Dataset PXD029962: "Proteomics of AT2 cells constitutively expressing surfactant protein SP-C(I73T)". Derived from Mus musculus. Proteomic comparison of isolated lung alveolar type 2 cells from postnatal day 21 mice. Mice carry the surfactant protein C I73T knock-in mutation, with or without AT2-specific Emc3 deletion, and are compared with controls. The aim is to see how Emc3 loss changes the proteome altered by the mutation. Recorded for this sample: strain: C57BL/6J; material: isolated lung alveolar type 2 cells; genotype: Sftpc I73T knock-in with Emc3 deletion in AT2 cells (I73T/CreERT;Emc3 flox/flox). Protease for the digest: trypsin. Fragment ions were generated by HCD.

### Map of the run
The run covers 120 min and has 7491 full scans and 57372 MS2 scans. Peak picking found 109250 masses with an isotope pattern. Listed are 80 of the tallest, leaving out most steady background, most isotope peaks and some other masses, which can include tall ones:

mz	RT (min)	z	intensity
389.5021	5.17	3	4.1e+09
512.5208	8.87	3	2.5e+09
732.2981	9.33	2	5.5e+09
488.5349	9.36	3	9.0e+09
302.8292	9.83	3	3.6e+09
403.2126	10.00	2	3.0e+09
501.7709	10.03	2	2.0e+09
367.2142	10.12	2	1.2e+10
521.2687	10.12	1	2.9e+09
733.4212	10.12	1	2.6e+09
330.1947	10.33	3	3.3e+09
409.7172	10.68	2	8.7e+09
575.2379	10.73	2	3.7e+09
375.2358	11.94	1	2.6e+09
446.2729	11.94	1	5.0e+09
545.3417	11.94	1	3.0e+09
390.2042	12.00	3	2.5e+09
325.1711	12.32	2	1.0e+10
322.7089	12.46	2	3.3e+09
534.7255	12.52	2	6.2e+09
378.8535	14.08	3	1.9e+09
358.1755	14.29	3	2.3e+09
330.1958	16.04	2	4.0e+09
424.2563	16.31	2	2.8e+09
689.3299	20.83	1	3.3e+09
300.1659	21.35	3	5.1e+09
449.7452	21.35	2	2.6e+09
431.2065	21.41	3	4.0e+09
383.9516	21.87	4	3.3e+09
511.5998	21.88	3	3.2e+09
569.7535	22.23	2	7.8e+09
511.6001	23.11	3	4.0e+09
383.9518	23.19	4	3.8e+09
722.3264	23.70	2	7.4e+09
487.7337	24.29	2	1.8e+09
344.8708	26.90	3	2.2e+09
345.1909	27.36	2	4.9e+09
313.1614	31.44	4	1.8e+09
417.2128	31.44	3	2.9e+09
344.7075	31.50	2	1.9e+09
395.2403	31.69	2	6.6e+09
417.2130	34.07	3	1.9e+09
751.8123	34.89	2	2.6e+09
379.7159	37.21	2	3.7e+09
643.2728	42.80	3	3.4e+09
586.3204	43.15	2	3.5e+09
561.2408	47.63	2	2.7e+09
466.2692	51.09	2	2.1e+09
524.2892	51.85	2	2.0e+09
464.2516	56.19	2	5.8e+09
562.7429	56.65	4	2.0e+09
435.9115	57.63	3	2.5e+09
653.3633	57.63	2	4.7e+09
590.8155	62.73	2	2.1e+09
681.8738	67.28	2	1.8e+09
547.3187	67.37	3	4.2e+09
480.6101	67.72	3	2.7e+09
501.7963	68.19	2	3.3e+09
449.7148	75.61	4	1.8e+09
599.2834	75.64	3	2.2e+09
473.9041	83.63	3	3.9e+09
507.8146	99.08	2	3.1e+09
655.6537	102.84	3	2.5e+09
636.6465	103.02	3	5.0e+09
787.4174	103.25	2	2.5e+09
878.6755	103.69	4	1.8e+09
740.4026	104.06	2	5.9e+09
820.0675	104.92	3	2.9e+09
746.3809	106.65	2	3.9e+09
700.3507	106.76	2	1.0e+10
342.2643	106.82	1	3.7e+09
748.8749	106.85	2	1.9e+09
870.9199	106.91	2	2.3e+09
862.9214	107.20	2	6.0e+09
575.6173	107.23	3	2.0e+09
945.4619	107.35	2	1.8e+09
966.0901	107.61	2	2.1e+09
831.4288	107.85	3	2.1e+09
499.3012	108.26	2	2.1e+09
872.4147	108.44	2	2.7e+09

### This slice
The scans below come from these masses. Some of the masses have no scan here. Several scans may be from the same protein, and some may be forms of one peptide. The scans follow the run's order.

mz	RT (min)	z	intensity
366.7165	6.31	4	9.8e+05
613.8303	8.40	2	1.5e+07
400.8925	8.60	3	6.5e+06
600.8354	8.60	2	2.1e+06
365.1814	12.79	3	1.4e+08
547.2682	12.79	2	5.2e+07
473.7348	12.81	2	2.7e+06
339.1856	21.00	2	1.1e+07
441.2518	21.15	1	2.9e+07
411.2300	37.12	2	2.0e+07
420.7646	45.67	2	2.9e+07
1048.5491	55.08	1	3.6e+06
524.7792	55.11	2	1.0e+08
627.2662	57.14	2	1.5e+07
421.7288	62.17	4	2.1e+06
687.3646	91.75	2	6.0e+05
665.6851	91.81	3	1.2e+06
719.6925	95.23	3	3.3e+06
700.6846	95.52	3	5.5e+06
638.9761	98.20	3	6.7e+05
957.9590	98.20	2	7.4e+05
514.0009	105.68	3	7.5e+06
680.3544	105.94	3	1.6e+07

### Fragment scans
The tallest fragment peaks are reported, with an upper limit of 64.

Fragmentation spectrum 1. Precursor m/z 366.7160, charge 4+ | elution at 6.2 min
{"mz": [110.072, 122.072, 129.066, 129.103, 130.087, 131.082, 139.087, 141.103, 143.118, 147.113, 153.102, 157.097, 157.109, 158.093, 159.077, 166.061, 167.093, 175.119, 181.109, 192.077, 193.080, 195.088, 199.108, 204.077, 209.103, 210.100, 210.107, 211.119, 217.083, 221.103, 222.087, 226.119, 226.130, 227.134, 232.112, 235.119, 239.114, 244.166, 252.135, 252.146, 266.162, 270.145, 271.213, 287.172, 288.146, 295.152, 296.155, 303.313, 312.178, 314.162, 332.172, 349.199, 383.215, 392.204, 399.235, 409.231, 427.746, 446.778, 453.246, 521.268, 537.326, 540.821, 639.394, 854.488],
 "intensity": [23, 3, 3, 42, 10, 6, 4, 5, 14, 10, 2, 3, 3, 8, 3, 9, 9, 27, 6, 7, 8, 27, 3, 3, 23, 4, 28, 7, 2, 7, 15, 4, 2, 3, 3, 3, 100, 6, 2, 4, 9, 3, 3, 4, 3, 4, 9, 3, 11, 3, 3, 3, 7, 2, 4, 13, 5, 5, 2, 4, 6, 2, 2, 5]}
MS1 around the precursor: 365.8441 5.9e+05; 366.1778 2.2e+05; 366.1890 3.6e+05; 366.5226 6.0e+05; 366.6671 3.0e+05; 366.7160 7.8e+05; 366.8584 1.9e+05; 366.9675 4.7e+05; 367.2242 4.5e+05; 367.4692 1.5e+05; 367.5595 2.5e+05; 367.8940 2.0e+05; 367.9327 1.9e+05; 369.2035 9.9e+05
First choice: KSAPSTGGVK[+14.0157]KPHR (80%); else another sequence or form (20%)
What each peak is: 110.07 Imm-H; 157.11 y1-H2O; 158.09 y1-NH3; 175.12 y1; 199.11 b2-NH3; 270.15 b3-NH3; 287.17 b3; 295.15 y2-NH3; 312.18 y2; 392.20 y3-NH3; 409.23 y3; 446.78 y8(2+); 453.25 b5-H2O; 537.33 y4; 540.82 y10(2+)

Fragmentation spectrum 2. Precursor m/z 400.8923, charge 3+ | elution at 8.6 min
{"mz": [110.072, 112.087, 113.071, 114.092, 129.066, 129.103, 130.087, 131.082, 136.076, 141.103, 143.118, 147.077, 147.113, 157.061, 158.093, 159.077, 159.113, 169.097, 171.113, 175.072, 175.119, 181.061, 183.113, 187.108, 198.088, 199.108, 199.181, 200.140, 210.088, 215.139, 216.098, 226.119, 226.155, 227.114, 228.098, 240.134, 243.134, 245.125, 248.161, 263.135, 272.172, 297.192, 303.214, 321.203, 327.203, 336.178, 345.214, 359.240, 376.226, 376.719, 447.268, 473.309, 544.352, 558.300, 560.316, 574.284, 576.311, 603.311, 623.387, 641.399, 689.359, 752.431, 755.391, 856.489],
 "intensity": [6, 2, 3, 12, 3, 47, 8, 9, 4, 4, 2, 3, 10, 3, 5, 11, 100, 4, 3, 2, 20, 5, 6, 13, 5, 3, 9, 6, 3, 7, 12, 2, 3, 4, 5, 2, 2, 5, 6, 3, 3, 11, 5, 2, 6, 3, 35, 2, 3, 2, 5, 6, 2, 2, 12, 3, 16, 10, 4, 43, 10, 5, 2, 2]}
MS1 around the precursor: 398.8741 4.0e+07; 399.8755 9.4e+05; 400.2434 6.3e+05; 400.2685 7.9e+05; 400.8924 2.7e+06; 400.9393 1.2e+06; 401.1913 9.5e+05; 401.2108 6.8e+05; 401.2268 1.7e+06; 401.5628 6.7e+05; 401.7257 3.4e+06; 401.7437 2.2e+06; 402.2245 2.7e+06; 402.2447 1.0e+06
First choice: SVASSQPAKPTK (99%)
What each peak is: 129.10 y1-H2O; 130.09 y1-NH3; 131.08 int. AS-CO; 143.12 int. VA-CO; 147.08 int. SS-CO; 147.11 y1; 157.06 int. SS-H2O; 159.08 int. AS; 159.11 a2; 169.10 b2-H2O; 171.11 int. VA; 175.07 int. SS; 187.11 b2; 198.09 int. SQ-H2O; 199.11 int. PT; 200.14 int. AK; 216.10 int. SQ; 226.12 int. QP; 226.16 int. KP; 240.13 b3-H2O; 248.16 y2; 297.19 int. PAK; 321.20 y6(2+); 327.20 y3-H2O; 345.21 y3; 376.23 y7-H2O(2+); 376.72 y7-NH3(2+); 473.31 y4; 544.35 y5; 623.39 y6-H2O; 641.40 y6; 752.43 y7-NH3; 856.49 y8

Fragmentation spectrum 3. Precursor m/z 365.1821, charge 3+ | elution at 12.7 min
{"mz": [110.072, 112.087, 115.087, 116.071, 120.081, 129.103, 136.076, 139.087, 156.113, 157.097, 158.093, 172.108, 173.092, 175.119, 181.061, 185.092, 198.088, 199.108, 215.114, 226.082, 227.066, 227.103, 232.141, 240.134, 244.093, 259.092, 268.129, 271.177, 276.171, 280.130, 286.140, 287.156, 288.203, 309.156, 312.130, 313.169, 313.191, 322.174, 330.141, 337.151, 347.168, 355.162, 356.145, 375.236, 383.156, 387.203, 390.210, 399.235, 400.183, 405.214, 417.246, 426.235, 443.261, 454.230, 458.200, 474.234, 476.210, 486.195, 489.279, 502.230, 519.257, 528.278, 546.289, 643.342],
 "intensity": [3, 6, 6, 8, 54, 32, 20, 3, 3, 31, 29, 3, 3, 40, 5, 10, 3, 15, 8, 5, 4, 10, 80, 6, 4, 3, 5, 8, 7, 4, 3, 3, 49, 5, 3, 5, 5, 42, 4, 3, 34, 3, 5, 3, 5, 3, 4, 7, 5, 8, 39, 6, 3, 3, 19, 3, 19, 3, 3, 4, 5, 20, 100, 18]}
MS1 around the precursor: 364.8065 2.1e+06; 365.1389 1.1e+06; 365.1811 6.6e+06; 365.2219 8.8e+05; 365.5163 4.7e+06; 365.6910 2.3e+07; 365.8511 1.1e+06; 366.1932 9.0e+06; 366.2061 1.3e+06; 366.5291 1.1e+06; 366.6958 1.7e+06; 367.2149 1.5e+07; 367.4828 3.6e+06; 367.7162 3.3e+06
First choice: FKENVEDGR (99%)
What each peak is: 112.09 Imm-R-NH3; 120.08 Imm-F; 158.09 y1-NH3; 175.12 y1; 215.11 y2-NH3; 232.14 y2; 276.17 b2; 330.14 y3-NH3; 347.17 y3; 387.20 b3-H2O; 405.21 b3; 458.20 y4-H2O; 476.21 y4; 502.23 b4-NH3; 519.26 b4

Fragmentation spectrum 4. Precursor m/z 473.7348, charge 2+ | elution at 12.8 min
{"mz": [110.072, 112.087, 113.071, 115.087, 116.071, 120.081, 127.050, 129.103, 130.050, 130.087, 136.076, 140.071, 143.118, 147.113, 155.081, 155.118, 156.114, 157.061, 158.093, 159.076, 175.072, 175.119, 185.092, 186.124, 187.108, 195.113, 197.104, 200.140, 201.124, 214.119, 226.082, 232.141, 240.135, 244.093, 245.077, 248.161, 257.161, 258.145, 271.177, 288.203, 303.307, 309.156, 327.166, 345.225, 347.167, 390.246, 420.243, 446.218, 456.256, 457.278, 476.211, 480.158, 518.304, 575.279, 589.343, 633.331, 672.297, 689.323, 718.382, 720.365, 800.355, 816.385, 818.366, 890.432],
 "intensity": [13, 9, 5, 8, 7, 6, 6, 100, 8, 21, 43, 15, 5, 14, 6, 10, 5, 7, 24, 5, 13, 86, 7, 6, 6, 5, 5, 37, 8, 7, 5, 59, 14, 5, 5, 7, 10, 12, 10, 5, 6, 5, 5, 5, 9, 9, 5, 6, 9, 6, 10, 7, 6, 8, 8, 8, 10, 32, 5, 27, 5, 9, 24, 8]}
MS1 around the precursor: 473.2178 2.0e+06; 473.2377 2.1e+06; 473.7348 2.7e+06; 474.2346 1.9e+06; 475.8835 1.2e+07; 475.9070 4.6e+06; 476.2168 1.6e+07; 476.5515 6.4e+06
Against scan 3, the neutral mass is about 147.07 Da lighter. Recurring here: scan 3's y1, y2, y3 and y4. Moved by the same mass: scan 3's b3 to 258.15 (b2 here).
First choice: KENVEDGR (99%)
What each peak is: 112.09 Imm-R-NH3; 158.09 y1-NH3; 175.12 y1; 232.14 y2; 240.14 b2-H2O; 258.15 b2; 347.17 y3; 476.21 y4; 575.28 y5; 672.30 y6-NH3; 689.32 y6; 800.36 y7-H2O; 818.37 y7

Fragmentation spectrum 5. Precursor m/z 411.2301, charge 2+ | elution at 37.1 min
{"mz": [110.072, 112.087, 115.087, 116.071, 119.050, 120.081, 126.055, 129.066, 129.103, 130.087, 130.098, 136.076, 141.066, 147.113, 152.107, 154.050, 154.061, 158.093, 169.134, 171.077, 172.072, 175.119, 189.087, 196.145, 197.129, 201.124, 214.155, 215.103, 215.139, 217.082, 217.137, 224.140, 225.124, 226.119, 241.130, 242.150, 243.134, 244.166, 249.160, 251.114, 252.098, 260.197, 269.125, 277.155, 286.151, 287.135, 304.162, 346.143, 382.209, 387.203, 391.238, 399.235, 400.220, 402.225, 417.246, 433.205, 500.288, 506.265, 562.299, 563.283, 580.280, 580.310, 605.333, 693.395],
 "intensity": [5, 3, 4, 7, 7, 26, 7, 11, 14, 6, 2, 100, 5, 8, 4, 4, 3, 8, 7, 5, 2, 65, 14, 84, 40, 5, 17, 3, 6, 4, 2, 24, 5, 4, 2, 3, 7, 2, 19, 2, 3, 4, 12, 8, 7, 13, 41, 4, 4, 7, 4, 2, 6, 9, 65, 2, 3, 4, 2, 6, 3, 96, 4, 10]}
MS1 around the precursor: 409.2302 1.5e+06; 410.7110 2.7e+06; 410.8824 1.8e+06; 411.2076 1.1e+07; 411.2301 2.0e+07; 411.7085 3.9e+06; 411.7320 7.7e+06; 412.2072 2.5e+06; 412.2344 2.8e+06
First choice: no peptide assigned

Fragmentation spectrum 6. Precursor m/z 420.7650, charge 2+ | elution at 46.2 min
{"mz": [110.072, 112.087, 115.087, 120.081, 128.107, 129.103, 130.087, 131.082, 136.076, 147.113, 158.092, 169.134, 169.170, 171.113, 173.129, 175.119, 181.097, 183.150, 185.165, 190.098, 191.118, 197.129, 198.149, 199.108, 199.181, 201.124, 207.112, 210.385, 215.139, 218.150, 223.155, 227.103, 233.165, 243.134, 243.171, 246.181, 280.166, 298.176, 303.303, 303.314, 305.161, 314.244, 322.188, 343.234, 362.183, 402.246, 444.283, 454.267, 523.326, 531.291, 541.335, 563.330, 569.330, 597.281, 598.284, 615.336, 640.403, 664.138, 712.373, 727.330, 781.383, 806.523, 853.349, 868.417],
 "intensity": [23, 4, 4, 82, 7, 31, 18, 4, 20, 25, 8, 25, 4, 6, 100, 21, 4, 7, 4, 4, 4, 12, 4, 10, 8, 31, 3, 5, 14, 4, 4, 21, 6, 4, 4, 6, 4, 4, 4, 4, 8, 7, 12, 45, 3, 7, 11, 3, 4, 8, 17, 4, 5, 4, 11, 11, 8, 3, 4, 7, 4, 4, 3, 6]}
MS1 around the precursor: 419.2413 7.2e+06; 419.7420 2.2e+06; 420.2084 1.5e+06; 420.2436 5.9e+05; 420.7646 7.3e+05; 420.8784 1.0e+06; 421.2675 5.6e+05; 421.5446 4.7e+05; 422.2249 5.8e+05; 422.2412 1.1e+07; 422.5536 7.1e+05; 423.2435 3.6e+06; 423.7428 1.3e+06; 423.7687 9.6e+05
First choice: SIVPTPVK (99%)
What each peak is: 129.10 y1-H2O; 130.09 y1-NH3; 147.11 y1; 173.13 a2; 201.12 b2; 246.18 y2; 280.17 int. VPT-H2O; 298.18 int. VPT; 343.23 y3; 444.28 y4; 523.33 y5-H2O; 541.34 y5; 640.40 y6

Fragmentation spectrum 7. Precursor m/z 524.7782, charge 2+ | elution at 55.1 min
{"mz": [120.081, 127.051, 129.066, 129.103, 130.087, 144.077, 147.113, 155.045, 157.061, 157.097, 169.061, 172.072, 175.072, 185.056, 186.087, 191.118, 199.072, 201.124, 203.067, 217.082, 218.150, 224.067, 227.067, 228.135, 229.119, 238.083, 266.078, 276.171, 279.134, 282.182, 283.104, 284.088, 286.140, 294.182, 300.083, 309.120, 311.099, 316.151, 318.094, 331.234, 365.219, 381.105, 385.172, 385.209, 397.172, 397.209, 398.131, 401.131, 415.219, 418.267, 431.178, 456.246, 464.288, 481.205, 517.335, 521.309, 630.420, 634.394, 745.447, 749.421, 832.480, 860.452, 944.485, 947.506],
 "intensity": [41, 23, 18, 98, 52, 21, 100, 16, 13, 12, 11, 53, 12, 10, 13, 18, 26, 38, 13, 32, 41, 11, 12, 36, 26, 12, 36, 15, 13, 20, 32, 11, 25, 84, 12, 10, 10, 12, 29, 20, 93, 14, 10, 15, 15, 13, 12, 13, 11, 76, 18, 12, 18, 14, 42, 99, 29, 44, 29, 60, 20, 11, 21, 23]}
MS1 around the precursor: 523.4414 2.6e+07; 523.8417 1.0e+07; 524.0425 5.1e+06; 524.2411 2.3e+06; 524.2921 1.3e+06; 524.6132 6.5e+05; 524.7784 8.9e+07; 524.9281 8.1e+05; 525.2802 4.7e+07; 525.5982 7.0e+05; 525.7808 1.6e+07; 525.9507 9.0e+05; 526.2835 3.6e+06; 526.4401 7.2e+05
First choice: NGQDLGVAFK (99%)
What each peak is: 120.08 Imm-F; 129.10 y1-H2O; 130.09 y1-NH3; 144.08 a2; 147.11 y1; 155.05 b2-NH3; 157.10 int. GV; 172.07 b2; 186.09 int. GQ; 201.12 int. DL-CO; 228.14 int. GVA; 229.12 int. DL; 276.17 y2-H2O; 283.10 b3-NH3; 286.14 int. DLG; 294.18 y2; 365.22 y3; 385.21 int. DLGV; 398.13 b4-NH3; 464.29 y4; 521.31 y5; 634.39 y6; 749.42 y7; 860.45 y8-NH3

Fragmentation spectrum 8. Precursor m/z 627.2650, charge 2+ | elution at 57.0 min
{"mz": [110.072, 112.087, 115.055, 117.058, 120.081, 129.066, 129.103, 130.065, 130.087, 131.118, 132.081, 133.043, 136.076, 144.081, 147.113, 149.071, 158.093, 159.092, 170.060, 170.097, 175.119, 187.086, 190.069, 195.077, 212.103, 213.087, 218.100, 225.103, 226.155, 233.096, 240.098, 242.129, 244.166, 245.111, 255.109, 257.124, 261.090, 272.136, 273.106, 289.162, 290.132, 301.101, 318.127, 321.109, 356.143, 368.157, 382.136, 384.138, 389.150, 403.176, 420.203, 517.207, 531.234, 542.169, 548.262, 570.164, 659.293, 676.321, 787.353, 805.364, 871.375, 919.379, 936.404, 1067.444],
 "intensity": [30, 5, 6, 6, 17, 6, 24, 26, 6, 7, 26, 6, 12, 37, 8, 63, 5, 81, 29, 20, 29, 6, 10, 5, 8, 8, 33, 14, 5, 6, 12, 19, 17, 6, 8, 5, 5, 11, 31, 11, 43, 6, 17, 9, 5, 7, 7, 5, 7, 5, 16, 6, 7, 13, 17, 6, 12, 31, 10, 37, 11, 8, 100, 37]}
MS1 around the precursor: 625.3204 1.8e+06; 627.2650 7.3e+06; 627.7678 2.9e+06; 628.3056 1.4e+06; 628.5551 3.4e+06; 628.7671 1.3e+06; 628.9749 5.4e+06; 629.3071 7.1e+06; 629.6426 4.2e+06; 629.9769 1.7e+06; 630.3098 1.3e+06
First choice: WMMEQQMNR (99%)
What each peak is: 112.09 Imm-R-NH3; 158.09 y1-NH3; 159.09 Imm-W; 175.12 y1; 233.10 int. ME-CO; 257.12 int. QQ; 261.09 int. ME; 272.14 y2-NH3; 289.16 y2; 290.13 a2; 318.13 b2; 389.15 int. MEQ; 403.18 y3-NH3; 420.20 y3; 517.21 int. MEQQ; 531.23 y4-NH3; 548.26 y4; 659.29 y5-NH3; 676.32 y5; 787.35 y6-H2O; 805.36 y6; 919.38 y7-NH3; 936.40 y7; 1067.44 y8

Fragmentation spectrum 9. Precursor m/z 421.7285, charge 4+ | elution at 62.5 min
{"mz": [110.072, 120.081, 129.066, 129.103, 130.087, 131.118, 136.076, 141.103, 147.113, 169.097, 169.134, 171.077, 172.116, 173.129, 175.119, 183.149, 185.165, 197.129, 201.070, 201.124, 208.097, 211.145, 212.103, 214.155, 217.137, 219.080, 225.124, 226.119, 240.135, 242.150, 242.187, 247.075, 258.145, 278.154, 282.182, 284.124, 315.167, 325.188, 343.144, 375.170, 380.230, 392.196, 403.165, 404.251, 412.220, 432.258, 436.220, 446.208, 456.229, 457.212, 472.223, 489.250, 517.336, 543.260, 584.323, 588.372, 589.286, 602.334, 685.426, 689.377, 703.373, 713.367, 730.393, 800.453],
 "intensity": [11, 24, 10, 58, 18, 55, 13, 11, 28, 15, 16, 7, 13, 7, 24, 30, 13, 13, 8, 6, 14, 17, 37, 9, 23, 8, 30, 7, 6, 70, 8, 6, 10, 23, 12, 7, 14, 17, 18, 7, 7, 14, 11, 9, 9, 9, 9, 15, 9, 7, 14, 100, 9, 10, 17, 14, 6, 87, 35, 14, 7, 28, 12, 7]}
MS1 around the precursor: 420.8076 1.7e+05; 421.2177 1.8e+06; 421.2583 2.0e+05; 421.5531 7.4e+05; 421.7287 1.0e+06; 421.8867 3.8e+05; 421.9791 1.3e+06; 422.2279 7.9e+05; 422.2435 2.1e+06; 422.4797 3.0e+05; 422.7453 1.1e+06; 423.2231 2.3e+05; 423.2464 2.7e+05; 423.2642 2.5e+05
First choice: AKDMPPLMDPALKEK (90%)
What each peak is: 129.10 y1-H2O; 130.09 y1-NH3; 147.11 y1; 258.15 y2-H2O; 315.17 b3; 404.25 y3; 446.21 b4; 517.34 y4; 543.26 b5; 588.37 y5; 685.43 y6; 800.45 y7

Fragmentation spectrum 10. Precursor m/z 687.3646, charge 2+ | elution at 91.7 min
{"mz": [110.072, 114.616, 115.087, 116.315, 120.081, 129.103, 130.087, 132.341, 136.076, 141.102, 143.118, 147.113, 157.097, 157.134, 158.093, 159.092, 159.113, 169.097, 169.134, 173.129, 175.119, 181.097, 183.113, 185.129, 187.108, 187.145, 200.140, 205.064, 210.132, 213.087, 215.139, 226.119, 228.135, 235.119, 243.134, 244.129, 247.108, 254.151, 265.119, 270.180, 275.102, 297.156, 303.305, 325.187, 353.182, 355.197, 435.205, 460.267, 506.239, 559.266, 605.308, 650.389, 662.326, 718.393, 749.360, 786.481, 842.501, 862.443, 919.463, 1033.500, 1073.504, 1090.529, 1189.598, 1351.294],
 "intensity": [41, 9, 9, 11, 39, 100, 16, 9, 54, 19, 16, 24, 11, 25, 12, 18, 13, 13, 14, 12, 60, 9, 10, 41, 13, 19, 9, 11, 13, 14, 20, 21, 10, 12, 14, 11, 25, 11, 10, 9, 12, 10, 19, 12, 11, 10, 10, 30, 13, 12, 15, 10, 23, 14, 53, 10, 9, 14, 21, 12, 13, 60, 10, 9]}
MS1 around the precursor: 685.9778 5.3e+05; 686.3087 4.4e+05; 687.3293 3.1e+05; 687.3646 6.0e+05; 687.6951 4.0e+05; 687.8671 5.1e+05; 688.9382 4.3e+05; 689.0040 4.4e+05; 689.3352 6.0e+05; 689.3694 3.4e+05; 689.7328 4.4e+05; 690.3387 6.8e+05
First choice: LAVGNGLSSDVWR (99%)
What each peak is: 157.13 a2; 158.09 y1-NH3; 159.09 Imm-W; 175.12 y1; 185.13 b2; 228.14 int. AVG; 460.27 y3; 662.33 y5; 749.36 y6; 862.44 y7; 919.46 y8; 1033.50 y9; 1073.50 y10-NH3; 1090.53 y10; 1189.60 y11

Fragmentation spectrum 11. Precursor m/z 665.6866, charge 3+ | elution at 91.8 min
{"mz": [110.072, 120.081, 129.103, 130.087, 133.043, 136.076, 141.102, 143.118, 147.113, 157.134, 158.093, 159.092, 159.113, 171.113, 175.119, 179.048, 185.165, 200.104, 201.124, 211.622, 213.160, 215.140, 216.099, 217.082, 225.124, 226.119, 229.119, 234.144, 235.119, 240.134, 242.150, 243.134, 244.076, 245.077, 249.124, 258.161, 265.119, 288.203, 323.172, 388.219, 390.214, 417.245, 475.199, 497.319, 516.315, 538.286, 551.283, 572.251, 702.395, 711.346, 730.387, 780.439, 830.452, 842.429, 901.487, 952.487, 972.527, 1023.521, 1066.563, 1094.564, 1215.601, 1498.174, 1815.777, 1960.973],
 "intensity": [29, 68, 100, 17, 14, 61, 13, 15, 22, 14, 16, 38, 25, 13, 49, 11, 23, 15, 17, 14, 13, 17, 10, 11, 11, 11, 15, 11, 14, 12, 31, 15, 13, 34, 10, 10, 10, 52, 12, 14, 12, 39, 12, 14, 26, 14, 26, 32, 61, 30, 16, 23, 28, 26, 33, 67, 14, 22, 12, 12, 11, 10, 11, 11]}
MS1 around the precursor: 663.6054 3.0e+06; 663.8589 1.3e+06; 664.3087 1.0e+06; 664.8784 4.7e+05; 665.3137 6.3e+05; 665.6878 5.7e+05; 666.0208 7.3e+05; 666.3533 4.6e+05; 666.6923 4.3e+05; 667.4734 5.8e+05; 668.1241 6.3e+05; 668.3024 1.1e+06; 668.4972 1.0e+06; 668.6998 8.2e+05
First choice: LQVRPADGDAAAQWVEIR (99%)
What each peak is: 158.09 y1-NH3; 159.09 Imm-W; 175.12 y1; 225.12 b2-NH3; 242.15 b2; 288.20 y2; 417.25 y3; 497.32 b4; 516.32 y4; 702.40 y5; 780.44 b7; 830.45 y6; 901.49 y7; 952.49 b9; 972.53 y8; 1023.52 b10; 1066.56 a11; 1094.56 b11

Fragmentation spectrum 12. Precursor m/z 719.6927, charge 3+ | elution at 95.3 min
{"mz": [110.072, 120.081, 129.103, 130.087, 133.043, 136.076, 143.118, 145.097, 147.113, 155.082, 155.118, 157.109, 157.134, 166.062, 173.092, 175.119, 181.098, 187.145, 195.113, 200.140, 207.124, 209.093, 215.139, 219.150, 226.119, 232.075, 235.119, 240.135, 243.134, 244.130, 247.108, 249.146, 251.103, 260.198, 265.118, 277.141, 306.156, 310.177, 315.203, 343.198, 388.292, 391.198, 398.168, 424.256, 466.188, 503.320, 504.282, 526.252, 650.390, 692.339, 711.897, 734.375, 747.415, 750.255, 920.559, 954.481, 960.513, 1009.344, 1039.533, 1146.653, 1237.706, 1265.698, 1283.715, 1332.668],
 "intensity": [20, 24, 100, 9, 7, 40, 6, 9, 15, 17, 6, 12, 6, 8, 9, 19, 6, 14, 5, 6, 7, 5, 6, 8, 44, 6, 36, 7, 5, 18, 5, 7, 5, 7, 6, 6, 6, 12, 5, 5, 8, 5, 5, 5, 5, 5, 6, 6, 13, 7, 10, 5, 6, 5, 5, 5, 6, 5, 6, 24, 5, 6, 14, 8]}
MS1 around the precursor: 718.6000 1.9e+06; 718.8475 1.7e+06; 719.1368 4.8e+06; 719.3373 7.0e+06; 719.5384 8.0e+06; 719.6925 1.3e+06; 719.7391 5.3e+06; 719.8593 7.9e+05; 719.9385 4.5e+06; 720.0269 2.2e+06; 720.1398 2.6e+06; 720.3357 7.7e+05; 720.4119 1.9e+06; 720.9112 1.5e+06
First choice: ATAVMPDGQFK[+57.0215]DISLSEYK (35%); else another sequence or form (65%)
What each peak is: 120.08 Imm-F; 129.10 y1-H2O; 130.09 y1-NH3; 136.08 Imm-Y; 145.10 a2; 147.11 y1; 155.08 b2-H2O; 173.09 b2; 226.12 b3-H2O; 244.13 b3; 310.18 y2; 315.20 a4; 343.20 b4; 398.17 int. PDGQ; 526.25 y4; 954.48 y8

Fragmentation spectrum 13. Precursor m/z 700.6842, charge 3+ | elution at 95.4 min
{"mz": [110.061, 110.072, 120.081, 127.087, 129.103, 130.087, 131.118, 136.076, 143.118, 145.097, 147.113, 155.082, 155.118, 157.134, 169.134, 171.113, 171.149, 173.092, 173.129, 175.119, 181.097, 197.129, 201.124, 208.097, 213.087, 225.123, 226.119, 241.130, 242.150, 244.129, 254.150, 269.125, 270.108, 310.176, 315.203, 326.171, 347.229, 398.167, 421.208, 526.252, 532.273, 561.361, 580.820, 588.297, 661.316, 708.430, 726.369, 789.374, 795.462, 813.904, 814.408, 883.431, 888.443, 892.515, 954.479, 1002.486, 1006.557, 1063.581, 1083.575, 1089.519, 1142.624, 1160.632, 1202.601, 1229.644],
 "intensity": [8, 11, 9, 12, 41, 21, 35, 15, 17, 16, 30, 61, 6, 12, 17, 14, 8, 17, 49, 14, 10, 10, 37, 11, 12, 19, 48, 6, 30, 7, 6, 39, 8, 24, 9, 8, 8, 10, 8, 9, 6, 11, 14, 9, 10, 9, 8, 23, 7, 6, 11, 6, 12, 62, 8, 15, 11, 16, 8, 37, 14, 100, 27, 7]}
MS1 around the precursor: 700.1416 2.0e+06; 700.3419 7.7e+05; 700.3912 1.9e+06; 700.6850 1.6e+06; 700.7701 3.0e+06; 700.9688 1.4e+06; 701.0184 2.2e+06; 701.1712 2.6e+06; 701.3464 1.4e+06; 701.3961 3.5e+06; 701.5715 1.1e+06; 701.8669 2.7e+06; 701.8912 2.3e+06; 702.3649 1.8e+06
First choice: ATAVMPDGQFKDISLSEYK (99%)
What each peak is: 120.08 Imm-F; 129.10 y1-H2O; 130.09 y1-NH3; 136.08 Imm-Y; 145.10 a2; 147.11 y1; 155.08 b2-H2O; 173.09 b2; 226.12 b3-H2O; 244.13 b3; 270.11 int. PDG; 310.18 y2; 398.17 int. PDGQ; 421.21 y3-H2O; 526.25 y4; 726.37 y6; 813.90 y14(2+); 814.41 y14(2+) iso1; 954.48 y8; 1229.64 y10
Likely also present: IQPGNPSFTLSLK, 2+, precursor 701.39. Ions: 242.15 b2; 347.23 y3; 561.36 y5; 708.43 y6; 795.46 y7; 892.52 y8; 1006.56 y9; 1063.58 y10; 1160.63 y11

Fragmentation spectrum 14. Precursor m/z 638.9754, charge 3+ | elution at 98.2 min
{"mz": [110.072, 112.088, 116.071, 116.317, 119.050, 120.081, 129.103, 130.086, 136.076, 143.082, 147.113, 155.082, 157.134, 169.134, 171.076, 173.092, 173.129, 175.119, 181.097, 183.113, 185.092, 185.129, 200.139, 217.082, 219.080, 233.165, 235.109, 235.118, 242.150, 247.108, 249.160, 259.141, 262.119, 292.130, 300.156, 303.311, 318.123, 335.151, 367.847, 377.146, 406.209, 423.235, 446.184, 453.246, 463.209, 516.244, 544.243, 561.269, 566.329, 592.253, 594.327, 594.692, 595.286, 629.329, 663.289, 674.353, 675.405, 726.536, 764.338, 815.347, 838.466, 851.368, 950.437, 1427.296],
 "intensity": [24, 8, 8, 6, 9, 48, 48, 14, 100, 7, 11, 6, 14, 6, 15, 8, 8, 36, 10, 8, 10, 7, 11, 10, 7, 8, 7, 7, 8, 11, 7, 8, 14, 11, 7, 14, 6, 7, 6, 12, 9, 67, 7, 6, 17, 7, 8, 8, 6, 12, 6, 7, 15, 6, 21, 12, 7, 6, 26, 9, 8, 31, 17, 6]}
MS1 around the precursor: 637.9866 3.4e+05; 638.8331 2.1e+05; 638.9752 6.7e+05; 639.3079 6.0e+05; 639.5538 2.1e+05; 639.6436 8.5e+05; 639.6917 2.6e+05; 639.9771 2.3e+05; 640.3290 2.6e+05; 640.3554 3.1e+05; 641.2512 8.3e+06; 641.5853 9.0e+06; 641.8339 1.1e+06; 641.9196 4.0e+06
First choice: LADFNIYQVSTAEQC[+57.0215]R (99%)
What each peak is: 112.09 Imm-R-NH3; 120.08 Imm-F; 136.08 Imm-Y; 155.08 int. TA-H2O; 157.13 a2; 173.09 int. TA; 175.12 y1; 185.13 b2; 262.12 int. FN; 292.13 int. YQ; 300.16 b3; 318.12 y2-NH3; 335.15 y2; 377.15 int. DFN; 446.18 y3-NH3; 463.21 y3; 544.24 b5-NH3; 561.27 b5; 592.25 y4; 663.29 y5; 674.35 b6; 764.34 y6; 851.37 y7; 950.44 y8

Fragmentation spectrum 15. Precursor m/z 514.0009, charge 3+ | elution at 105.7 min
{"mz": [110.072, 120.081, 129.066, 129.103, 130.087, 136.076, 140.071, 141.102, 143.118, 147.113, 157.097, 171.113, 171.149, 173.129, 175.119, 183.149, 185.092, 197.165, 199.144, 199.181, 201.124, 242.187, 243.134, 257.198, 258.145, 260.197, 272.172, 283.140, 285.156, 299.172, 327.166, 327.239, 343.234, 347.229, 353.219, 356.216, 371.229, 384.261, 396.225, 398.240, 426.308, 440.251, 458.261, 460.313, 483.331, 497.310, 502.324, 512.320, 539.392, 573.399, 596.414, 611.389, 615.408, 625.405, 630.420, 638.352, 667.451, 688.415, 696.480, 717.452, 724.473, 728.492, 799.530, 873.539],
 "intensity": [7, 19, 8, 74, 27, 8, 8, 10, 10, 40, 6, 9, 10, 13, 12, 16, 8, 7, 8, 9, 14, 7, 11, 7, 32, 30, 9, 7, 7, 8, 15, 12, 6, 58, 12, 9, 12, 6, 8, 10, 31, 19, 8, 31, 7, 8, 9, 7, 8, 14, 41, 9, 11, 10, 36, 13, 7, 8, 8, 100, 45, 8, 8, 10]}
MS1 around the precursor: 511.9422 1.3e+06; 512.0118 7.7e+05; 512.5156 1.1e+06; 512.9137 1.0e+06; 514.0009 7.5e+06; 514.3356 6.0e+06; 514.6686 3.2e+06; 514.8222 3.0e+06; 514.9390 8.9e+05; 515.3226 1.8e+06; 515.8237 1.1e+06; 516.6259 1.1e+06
First choice: KVVVIGAGVSGLISLK (99%)
What each peak is: 129.07 int. GA; 129.10 y1-H2O; 130.09 y1-NH3; 143.12 int. IG-CO; 147.11 y1; 157.10 int. GV; 171.11 int. IG; 171.15 int. VV-CO; 173.13 int. IS-CO; 199.14 int. VV; 201.12 int. IS; 242.19 y2-H2O; 258.15 int. SGL; 260.20 y2; 285.16 int. GAGV; 299.17 int. IGAG; 327.24 b3; 347.23 y3; 371.23 int. SGLI; 426.31 b4; 460.31 y4; 539.39 b5; 573.40 y5; 596.41 b6; 630.42 y6; 667.45 b7; 696.48 a8; 717.45 y7; 724.47 b8; 873.54 y9

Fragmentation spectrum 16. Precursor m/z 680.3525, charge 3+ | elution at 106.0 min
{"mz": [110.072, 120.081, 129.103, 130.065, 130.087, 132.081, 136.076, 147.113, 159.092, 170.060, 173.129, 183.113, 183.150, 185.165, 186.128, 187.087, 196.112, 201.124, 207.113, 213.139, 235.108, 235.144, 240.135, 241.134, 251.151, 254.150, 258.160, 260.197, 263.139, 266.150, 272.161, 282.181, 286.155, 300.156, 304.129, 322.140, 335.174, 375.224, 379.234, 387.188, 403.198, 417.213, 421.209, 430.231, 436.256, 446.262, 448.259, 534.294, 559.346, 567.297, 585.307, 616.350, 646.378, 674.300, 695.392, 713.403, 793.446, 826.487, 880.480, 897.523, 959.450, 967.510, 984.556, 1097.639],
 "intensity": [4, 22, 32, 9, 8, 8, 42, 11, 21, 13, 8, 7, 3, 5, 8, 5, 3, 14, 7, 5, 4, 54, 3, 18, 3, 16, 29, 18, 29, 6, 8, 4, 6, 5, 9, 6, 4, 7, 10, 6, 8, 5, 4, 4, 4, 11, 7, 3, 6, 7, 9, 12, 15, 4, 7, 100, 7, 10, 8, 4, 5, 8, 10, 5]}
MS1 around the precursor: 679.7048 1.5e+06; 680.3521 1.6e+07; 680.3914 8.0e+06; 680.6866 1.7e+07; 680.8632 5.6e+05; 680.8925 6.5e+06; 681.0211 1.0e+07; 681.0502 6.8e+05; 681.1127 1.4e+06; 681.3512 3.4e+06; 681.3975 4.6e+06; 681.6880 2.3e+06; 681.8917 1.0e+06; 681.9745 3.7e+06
First choice: WVTAKEEDLSSFSIADLK (99%)
What each peak is: 120.08 Imm-F; 129.10 y1-H2O; 130.09 y1-NH3; 147.11 y1; 159.09 Imm-W; 254.15 int. VTA-H2O; 258.16 a2; 260.20 y2; 272.16 int. VTA; 286.16 b2; 300.16 int. IAD; 304.13 int. SSF-H2O; 322.14 int. SSF; 375.22 y3; 387.19 int. KEE; 430.23 int. TAKE; 446.26 y4; 559.35 y5; 646.38 y6; 793.45 y7; 880.48 y8; 959.45 b8; 967.51 y9
Likely also present: YVISAIPPALGMK, 2+, precursor 680.39. Ions: 263.14 b2; 335.17 y3; 448.26 y4; 534.29 b5; 616.35 y6; 713.40 y7; 826.49 y8; 897.52 y9; 984.56 y10; 1097.64 y11

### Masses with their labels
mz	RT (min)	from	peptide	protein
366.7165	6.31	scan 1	KSAPSTGGVK[+14.0157]KPHR (uncertain)	H3-3a (or a close relative), if the peptide is right
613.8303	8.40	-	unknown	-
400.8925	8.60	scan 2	SVASSQPAKPTK	Tjp1
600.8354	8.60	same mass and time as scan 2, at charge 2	SVASSQPAKPTK	Tjp1
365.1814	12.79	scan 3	FKENVEDGR	Fmo2
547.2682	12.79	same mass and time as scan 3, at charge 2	FKENVEDGR	Fmo2
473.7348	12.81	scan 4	KENVEDGR	Fmo2
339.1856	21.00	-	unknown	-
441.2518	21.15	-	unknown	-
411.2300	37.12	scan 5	unknown	-
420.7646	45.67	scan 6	SIVPTPVK	Hmgcl
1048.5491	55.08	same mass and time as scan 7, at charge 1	NGQDLGVAFK	Hnrnpu
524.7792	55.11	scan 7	NGQDLGVAFK	Hnrnpu
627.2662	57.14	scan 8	WMMEQQMNR	Fmo2
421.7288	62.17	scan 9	AKDMPPLMDPALKEK	Gstt3
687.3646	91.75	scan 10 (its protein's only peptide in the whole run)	LAVGNGLSSDVWR	Slc27a6 (rests on one peptide)
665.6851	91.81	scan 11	LQVRPADGDAAAQWVEIR	Dtd2
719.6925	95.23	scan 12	ATAVMPDGQFK[+57.0215]DISLSEYK (only a guess)	Prdx1, if the peptide is right
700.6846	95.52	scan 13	ATAVMPDGQFKDISLSEYK	Prdx1
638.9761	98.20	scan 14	LADFNIYQVSTAEQC[+57.0215]R	Bltp3b
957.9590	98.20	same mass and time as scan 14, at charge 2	LADFNIYQVSTAEQC[+57.0215]R	Bltp3b
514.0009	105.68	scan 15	KVVVIGAGVSGLISLK	Fmo2
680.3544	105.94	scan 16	WVTAKEEDLSSFSIADLK	Lta4h

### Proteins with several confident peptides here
- Scans 3, 4, 8 and 15: 4 peptides of Dimethylaniline monooxygenase [N-oxide-forming] 2 (Fmo2, Q8K2I3). These scans cover residues 4-19, 43-51 and 254-262 of its 535 residues.